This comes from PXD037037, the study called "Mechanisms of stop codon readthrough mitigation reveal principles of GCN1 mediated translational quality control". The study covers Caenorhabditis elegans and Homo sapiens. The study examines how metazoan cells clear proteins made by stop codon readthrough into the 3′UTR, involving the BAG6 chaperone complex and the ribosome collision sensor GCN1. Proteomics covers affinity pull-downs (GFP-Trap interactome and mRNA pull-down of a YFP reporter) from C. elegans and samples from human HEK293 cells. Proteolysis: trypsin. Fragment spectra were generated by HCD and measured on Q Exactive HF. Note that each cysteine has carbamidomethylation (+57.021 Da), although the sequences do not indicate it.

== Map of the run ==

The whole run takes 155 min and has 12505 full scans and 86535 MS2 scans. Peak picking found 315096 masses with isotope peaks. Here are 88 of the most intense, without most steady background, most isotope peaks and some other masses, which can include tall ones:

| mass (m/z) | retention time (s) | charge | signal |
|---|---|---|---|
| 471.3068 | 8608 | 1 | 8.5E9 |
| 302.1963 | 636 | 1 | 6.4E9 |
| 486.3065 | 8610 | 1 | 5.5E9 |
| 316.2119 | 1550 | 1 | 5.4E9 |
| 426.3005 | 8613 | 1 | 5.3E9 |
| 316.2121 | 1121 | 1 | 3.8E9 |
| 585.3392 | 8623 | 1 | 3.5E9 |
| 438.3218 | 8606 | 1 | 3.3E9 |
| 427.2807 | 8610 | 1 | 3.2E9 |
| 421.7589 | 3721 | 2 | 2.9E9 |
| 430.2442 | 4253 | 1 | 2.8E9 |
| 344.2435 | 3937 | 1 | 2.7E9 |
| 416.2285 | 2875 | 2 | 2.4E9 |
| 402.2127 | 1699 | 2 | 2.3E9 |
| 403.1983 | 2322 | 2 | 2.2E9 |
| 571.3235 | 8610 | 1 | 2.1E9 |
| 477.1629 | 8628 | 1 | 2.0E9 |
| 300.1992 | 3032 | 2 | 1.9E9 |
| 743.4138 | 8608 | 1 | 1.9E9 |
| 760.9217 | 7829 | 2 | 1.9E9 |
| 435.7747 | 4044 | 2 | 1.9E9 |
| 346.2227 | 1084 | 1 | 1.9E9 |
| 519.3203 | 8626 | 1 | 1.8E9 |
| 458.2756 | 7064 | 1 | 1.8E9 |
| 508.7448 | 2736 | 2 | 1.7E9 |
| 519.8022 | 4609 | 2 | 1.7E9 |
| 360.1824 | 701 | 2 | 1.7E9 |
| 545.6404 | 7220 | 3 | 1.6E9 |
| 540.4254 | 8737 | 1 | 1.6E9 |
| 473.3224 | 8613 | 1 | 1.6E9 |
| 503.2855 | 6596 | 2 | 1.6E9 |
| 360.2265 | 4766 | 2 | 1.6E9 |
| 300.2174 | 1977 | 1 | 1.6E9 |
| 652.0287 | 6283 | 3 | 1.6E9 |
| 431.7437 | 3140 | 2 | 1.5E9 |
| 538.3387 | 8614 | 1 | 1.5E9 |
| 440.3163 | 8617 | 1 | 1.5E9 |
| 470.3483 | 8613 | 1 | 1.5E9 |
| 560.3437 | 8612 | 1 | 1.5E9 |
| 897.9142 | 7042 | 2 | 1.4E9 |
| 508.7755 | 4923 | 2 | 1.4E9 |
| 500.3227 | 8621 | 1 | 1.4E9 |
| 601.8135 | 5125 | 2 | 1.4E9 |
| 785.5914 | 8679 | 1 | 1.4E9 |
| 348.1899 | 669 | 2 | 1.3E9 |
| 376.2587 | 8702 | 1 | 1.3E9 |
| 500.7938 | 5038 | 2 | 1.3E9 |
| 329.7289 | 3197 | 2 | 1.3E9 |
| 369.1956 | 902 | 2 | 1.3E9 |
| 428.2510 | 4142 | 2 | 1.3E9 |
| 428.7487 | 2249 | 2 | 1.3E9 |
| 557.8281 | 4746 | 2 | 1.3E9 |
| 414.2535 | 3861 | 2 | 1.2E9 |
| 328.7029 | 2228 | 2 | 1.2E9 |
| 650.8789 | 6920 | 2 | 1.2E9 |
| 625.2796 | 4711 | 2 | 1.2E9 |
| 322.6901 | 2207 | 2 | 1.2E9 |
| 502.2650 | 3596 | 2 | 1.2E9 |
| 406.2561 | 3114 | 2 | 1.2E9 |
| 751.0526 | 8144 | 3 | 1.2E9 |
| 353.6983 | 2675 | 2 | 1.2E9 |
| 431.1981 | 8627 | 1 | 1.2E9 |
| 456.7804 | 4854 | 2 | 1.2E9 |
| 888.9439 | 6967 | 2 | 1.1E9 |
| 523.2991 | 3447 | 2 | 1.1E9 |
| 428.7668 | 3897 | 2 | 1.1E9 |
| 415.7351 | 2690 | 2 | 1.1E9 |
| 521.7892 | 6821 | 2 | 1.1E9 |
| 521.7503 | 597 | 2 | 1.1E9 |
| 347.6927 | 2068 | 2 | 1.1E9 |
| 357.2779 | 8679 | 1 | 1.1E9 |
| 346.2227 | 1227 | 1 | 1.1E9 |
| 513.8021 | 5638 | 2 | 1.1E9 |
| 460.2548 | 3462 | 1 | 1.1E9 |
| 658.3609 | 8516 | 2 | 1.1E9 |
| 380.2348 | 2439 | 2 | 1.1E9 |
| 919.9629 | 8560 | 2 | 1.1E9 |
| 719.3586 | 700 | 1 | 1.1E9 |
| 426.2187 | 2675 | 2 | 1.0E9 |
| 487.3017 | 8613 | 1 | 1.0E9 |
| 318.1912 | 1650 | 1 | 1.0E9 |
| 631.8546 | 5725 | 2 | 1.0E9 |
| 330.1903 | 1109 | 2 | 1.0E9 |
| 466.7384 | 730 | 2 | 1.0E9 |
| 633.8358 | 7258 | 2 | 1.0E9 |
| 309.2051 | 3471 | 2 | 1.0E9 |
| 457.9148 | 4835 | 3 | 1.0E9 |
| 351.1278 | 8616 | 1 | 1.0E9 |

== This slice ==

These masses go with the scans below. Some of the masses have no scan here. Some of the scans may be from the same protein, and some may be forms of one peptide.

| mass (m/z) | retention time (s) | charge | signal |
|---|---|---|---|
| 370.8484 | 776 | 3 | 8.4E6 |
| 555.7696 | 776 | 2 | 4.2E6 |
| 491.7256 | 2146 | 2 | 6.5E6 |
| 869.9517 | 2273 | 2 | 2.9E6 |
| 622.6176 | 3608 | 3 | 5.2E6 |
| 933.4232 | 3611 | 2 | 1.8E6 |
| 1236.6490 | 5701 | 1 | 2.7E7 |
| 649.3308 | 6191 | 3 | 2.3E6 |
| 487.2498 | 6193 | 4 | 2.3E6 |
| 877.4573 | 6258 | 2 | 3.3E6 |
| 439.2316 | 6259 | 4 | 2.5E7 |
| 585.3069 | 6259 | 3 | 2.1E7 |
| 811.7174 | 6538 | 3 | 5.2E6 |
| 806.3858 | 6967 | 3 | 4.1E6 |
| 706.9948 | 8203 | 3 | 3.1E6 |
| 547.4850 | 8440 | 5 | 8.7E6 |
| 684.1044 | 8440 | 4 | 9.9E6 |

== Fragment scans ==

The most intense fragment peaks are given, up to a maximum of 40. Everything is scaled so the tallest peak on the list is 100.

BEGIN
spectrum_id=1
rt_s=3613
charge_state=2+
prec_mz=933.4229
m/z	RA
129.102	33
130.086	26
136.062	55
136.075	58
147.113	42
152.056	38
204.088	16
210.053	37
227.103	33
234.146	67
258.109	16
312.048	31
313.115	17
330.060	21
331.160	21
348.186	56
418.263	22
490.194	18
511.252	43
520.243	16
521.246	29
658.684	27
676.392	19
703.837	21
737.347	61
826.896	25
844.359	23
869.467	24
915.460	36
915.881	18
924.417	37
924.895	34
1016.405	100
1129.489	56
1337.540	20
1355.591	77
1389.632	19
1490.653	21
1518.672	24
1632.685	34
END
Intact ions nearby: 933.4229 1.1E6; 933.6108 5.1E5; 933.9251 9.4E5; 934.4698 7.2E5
Peptide call: ESNEPMRGDLPEYNSK
Posterior probability: 0.99
Protein: CLE-1C protein (cle-1, G5EDQ4)
Peaks accounted for: 1016.405 -> b9; 1355.591 -> b12; 234.146 -> y2; 737.347 -> y6; 136.075 -> imm Y; 1129.489 -> b10; 348.186 -> y3; 511.252 -> y4; 147.113 -> y1; 924.417 -> p-H2O++; 1632.685 -> b14; 924.895 -> p-NH3++; 129.102 -> y1-H2O; 227.103 -> internal EP; 130.086 -> y1-NH3; 1518.672 -> b13; 844.359 -> b7; 703.837 -> y12++; 1490.653 -> a13; 331.160 -> y3-NH3; 1389.632 -> y12-NH3; 313.115 -> b3-H2O

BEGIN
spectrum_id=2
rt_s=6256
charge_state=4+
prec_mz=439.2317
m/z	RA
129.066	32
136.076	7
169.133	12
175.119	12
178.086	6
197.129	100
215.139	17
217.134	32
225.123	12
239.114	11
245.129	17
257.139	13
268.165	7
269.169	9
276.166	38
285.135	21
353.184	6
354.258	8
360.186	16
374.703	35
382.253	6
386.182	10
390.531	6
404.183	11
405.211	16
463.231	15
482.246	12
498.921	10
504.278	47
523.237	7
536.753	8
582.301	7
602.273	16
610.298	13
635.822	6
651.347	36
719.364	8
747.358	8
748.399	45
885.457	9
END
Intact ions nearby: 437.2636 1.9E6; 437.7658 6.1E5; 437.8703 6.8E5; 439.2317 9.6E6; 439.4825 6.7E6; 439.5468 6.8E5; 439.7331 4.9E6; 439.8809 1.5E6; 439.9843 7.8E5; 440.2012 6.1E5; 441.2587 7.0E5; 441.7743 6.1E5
Peptide call: EIQLTHFHPFVETR
Posterior probability: 0.99
Protein: CLE-1C protein (cle-1, G5EDQ4)
Peaks accounted for: 504.278 -> y4; 748.399 -> y6; 276.166 -> y2; 651.347 -> y5; 374.703 -> y6++; 217.134 -> internal PF-CO; 285.135 -> internal HF; 245.129 -> internal PF; 215.139 -> a2; 405.211 -> y3; 257.139 -> internal HF-CO; 175.119 -> y1; 225.123 -> b2-H2O; 239.114 -> internal TH; 386.182 -> internal THF; 885.457 -> y7; 523.237 -> internal THFH; 635.822 -> y10++; 353.184 -> b3-H2O; 390.531 -> y9+++

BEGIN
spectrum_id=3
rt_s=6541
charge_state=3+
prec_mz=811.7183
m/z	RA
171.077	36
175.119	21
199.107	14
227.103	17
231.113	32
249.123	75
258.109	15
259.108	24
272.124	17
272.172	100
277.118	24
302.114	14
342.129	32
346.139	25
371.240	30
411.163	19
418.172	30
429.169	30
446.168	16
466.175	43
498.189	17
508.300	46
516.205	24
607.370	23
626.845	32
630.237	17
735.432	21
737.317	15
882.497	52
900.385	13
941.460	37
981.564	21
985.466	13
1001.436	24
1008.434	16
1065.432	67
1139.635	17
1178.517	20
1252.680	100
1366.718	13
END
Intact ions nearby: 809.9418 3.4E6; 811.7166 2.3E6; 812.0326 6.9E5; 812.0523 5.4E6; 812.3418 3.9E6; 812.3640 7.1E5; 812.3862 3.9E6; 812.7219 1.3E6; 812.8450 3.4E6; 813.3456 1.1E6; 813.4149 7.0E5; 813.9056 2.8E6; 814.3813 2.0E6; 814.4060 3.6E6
Peptide call: EFSTSPEDSSNP(ox)GTVFQVHVPR
Posterior probability: 0.90
Protein: CLE-1C protein (cle-1, G5EDQ4)
Peaks accounted for: 272.172 -> y2; 1252.680 -> y11; 249.123 -> a2; 882.497 -> y7; 508.300 -> y4; 941.460 -> y17++; 171.077 -> internal P(ox)G; 342.129 -> internal PED; 626.845 -> y11++; 371.240 -> y3; 346.139 -> b3-H2O; 277.118 -> b2; 259.108 -> b2-H2O; 607.370 -> y5; 735.432 -> y6; 175.119 -> y1; 981.564 -> y8; 227.103 -> internal PE; 630.237 -> internal PEDSSN; 272.124 -> internal P(ox)GT; 1139.635 -> y10; 199.107 -> internal PE-CO; 1366.718 -> y12

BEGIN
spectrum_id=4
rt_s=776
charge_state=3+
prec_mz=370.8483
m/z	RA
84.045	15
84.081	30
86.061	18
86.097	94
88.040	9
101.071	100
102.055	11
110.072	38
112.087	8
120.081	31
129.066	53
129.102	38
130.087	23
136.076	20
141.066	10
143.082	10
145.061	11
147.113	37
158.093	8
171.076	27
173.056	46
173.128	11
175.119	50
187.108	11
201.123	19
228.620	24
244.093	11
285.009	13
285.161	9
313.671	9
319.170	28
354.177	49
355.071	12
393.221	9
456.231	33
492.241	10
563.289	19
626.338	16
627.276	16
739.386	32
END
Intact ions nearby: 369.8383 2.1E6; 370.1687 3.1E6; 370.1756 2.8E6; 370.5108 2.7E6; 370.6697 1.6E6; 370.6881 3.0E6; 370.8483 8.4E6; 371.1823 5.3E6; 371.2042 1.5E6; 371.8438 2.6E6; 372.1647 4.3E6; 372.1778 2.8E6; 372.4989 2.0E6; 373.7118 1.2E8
Peptide call: GADGAP(ox)GLHGSR
Posterior probability: 0.90
Protein: CLE-1C protein (cle-1, G5EDQ4)
Peaks accounted for: 101.071 -> a2; 86.097 -> imm L/I; 129.066 -> b2; 175.119 -> y1; 173.056 -> internal DG; 110.072 -> imm H; 456.231 -> y4; 739.386 -> y7; 319.170 -> y3; 171.076 -> internal P(ox)G; 228.620 -> y4++; 626.338 -> y6; 244.093 -> b3; 145.061 -> internal GS; 143.082 -> internal P(ox)G-CO; 313.671 -> y6++; 88.040 -> imm D; 285.161 -> y5++; 158.093 -> y1-NH3; 112.087 -> imm R-NH3

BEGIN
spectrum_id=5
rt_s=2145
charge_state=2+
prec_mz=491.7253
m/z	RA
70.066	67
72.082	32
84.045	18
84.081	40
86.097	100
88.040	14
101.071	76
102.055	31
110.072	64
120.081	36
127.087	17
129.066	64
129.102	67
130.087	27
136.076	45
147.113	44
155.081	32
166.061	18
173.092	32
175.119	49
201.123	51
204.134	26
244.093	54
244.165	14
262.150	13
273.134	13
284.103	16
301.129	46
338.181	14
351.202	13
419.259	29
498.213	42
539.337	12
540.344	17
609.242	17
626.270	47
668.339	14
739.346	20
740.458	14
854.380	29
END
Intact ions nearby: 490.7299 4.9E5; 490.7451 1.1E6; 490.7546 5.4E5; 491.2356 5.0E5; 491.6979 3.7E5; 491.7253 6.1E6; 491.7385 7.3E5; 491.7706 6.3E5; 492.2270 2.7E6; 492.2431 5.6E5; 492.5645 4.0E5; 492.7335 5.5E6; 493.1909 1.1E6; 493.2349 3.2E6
Peptide call: GADLQCYR
Posterior probability: 0.99
Protein: CLE-1C protein (cle-1, G5EDQ4)
Peaks accounted for: 86.097 -> imm L/I; 101.071 -> a2; 129.066 -> b2; 244.093 -> b3; 175.119 -> y1; 626.270 -> y4; 136.076 -> imm Y; 498.213 -> y3; 854.380 -> y6; 739.346 -> y5; 84.045 -> imm Q-NH3; 609.242 -> y4-NH3; 88.040 -> imm D; 338.181 -> y2

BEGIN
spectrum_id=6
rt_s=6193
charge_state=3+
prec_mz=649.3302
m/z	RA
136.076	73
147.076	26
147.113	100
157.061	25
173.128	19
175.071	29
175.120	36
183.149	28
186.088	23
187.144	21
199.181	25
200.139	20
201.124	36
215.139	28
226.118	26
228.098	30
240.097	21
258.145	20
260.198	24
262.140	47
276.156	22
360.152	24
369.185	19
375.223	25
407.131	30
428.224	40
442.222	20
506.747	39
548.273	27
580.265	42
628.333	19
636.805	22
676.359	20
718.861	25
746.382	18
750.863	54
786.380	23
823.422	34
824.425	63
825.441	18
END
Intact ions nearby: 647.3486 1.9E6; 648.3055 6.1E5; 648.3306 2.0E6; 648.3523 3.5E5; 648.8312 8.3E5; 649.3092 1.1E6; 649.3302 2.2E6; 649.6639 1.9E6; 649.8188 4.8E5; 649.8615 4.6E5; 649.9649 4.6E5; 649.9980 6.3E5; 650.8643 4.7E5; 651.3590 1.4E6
Peptide call: ISERPYHEM(ox)LLDAIDK
Posterior probability: 0.99
Protein: 4-coumarate--CoA ligase (acs-14, Q19339)
Peaks accounted for: 147.113 -> y1; 136.076 -> imm Y; 750.863 -> b12++; 262.140 -> y2; 580.265 -> b9++; 506.747 -> b8++; 201.124 -> b2; 375.223 -> y3; 786.380 -> b13++; 636.805 -> b10++; 442.222 -> b7++; 173.128 -> a2; 746.382 -> b6

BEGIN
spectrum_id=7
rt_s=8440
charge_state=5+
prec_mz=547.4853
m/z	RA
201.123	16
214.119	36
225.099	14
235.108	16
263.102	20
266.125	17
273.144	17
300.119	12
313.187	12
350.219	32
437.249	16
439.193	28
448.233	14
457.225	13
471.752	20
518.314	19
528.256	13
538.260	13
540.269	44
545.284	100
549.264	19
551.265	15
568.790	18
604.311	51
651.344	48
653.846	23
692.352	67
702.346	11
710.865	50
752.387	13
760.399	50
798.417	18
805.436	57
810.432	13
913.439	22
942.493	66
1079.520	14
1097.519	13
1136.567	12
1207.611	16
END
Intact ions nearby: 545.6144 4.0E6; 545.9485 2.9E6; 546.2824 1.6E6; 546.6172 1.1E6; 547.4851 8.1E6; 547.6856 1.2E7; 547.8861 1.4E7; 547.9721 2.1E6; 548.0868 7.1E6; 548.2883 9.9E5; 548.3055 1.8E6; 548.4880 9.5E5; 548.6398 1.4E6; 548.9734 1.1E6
Peptide call: IVHSVDFDTTVVNVAGHHLFPSWR
Posterior probability: 0.99
Protein: CLE-1C protein (cle-1, G5EDQ4)
Peaks accounted for: 545.284 -> y4; 692.352 -> y5; 942.493 -> y7; 805.436 -> y6; 604.311 -> y10++; 710.865 -> y12++; 760.399 -> y13++; 651.344 -> b6; 214.119 -> internal VN; 350.219 -> b3; 439.193 -> internal HSVD; 653.846 -> y11++; 913.439 -> b8; 263.102 -> internal DF; 471.752 -> y7++; 549.264 -> b10-H2O++; 518.314 -> b5-H2O; 568.790 -> y9++; 798.417 -> b7; 273.144 -> y4++; 266.125 -> internal AGH; 235.108 -> internal DF-CO; 201.123 -> internal TV; 437.249 -> b4; 1207.611 -> y10; 448.233 -> y3; 225.099 -> internal HS; 1097.519 -> b10-H2O; 528.256 -> y4-NH3; 457.225 -> b8++; 313.187 -> internal VVN; 1136.567 -> y9; 702.346 -> y12-NH3++

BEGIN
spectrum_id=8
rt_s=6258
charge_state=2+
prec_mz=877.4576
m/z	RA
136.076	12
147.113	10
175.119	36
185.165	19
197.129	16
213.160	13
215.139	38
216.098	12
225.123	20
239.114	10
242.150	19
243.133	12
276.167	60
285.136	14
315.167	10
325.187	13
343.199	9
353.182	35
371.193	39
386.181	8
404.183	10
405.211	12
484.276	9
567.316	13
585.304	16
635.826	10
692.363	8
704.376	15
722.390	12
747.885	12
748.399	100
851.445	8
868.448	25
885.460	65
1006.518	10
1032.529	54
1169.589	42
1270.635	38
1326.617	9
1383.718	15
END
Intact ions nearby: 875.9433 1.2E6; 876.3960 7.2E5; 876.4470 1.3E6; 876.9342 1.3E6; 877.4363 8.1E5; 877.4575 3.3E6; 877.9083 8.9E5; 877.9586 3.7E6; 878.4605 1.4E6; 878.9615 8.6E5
Same neutral mass as scan 2, at another charge and at about the same time. Recurring here: that scan's y1, y2, y3, y6, y7 and y10++.
Peptide call: EIQLTHFHPFVETR
Posterior probability: 0.99
Protein: CLE-1C protein (cle-1, G5EDQ4)
Peaks accounted for: 748.399 -> y6; 885.460 -> y7; 276.167 -> y2; 1032.529 -> y8; 1169.589 -> y9; 371.193 -> b3; 1270.635 -> y10; 215.139 -> a2; 175.119 -> y1; 353.182 -> b3-H2O; 868.448 -> p-H2O++; 225.123 -> b2-H2O; 242.150 -> internal IQ; 704.376 -> b6-H2O; 1383.718 -> y11; 285.136 -> internal HF; 567.316 -> b5-H2O; 722.390 -> b6; 243.133 -> b2; 747.885 -> y12-NH3++; 405.211 -> y3; 635.826 -> y10++; 1006.518 -> b8; 239.114 -> internal TH; 343.199 -> a3; 484.276 -> b4; 851.445 -> b7-H2O; 386.181 -> internal THF; 692.363 -> y11++

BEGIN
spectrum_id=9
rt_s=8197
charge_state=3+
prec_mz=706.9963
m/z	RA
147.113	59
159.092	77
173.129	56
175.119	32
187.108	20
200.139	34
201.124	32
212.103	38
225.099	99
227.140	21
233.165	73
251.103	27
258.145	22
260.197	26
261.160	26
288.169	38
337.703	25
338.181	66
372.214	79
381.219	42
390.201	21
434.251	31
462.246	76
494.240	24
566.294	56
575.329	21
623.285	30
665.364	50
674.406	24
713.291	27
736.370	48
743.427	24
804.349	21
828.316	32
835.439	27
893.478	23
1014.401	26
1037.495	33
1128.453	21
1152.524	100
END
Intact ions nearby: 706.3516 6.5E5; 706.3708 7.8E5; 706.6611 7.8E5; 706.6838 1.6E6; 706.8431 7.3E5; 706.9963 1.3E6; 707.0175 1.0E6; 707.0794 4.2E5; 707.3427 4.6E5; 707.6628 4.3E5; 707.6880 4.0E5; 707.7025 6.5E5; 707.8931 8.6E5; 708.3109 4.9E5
Peptide call: SHILDVLDPNWDCYNEK via the M+1 peak
Posterior probability: 0.99
Protein: 4-coumarate--CoA ligase (acs-14, Q19339)
Peaks accounted for: 225.099 -> b2; 159.092 -> imm W; 338.181 -> b3; 147.113 -> y1; 566.294 -> b5; 665.364 -> b6; 828.316 -> y6; 713.291 -> y5; 1014.401 -> y7; 893.478 -> b8; 258.145 -> y2-H2O; 1128.453 -> y8; 390.201 -> y3

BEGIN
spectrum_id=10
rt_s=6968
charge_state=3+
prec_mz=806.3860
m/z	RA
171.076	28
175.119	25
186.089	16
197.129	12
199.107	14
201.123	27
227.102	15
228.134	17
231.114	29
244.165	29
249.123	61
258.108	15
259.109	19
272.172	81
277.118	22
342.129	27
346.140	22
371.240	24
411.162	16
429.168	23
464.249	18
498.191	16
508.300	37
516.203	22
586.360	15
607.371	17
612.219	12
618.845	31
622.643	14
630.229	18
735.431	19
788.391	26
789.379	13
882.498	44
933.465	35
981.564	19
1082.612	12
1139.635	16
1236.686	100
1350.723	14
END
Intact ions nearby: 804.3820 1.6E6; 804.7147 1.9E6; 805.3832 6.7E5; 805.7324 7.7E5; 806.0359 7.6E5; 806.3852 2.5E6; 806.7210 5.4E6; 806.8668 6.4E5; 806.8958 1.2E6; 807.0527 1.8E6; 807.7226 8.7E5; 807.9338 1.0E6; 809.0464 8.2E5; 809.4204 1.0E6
Against scan 3, this peptide measures about 16.00 Da lighter. Recurring here: that scan's y2, y3, y4, y5, y6, y7, y8 and y10. Shifted by that mass, divided by the ion's charge: scan 3's y11 to 1236.686, y11++ to 618.845, y12 to 1350.723, y17++ to 933.465.
Peptide call: EFSTSPEDSSNPGTVFQVHVPR
Posterior probability: 0.99
Protein: CLE-1C protein (cle-1, G5EDQ4)
Peaks accounted for: 1236.686 -> y11; 272.172 -> y2; 249.123 -> a2; 882.498 -> y7; 508.300 -> y4; 933.465 -> y17++; 618.845 -> y11++; 342.129 -> internal PED; 201.123 -> internal TV; 175.119 -> y1; 371.240 -> y3; 346.140 -> b3-H2O; 277.118 -> b2; 981.564 -> y8; 735.431 -> y6; 259.109 -> b2-H2O; 228.134 -> internal QV; 607.371 -> y5; 1139.635 -> y10; 227.102 -> internal PE; 1350.723 -> y12; 199.107 -> internal PE-CO; 1082.612 -> y9; 197.129 -> internal VP

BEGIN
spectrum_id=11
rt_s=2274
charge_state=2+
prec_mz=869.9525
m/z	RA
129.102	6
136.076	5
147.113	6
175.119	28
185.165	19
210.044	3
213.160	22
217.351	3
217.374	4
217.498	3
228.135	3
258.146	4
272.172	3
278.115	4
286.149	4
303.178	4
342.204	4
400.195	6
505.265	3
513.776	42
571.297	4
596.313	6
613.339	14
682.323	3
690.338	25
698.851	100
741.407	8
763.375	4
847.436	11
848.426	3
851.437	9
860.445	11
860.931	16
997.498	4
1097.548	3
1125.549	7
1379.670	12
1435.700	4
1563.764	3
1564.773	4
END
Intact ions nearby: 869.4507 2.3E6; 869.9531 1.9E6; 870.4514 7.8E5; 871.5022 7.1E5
Peptide call: IVEPGTDREQPVNQR via the M+1 peak
Posterior probability: 0.99
Protein: 4-coumarate--CoA ligase (acs-14, Q19339)
Peaks accounted for: 698.851 -> y12++; 513.776 -> y8++; 175.119 -> y1; 690.338 -> y12-NH3++; 213.160 -> b2; 185.165 -> a2; 860.931 -> p-NH3++; 613.339 -> y5; 1379.670 -> y12-NH3; 860.445 -> p-H2O++; 851.437 -> b8-NH3; 741.407 -> y6; 1125.549 -> b10; 596.313 -> y5-NH3; 400.195 -> y3-NH3; 997.498 -> b9; 342.204 -> b3; 1564.773 -> b14 13C; 303.178 -> y2; 763.375 -> y13++; 571.297 -> y9++; 1435.700 -> b13; 286.149 -> y2-NH3; 1563.764 -> b14; 505.265 -> y8-NH3++

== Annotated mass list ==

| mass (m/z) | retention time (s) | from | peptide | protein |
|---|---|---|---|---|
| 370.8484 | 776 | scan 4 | GADGAP(ox)GLHGSR | cle-1 |
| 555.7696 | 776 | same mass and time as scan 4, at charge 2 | GADGAP(ox)GLHGSR | cle-1 |
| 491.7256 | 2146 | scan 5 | GADLQCYR | cle-1 |
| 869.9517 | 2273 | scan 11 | IVEPGTDREQPVNQR via the M+1 peak | acs-14 |
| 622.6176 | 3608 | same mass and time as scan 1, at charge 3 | ESNEPMRGDLPEYNSK | cle-1 |
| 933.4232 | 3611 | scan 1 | ESNEPMRGDLPEYNSK | cle-1 |
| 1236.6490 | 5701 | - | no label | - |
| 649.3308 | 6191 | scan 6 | ISERPYHEM(ox)LLDAIDK | acs-14 |
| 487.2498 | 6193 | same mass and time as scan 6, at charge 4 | ISERPYHEM(ox)LLDAIDK | acs-14 |
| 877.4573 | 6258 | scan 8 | EIQLTHFHPFVETR | cle-1 |
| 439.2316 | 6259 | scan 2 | EIQLTHFHPFVETR | cle-1 |
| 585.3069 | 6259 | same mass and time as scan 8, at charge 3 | EIQLTHFHPFVETR | cle-1 |
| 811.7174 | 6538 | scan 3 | EFSTSPEDSSNP(ox)GTVFQVHVPR | cle-1 |
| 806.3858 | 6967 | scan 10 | EFSTSPEDSSNPGTVFQVHVPR | cle-1 |
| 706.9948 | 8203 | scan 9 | SHILDVLDPNWDCYNEK via the M+1 peak | acs-14 |
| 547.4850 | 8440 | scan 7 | IVHSVDFDTTVVNVAGHHLFPSWR | cle-1 |
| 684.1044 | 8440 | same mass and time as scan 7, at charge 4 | IVHSVDFDTTVVNVAGHHLFPSWR | cle-1 |

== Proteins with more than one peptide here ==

- Scans 1, 2, 3, 4, 5, 7, 8 and 10: 6 peptides of CLE-1C protein (cle-1, G5EDQ4). These scans cover residues 45-66, 209-220, 313-328, 404-417, 483-490 and 515-538 of its 650 residues.
- Scans 6, 9 and 11: 3 peptides of 4-coumarate--CoA ligase (acs-14, Q19339). These scans cover residues 12-27, 221-237 and 376-390 of its 544 residues.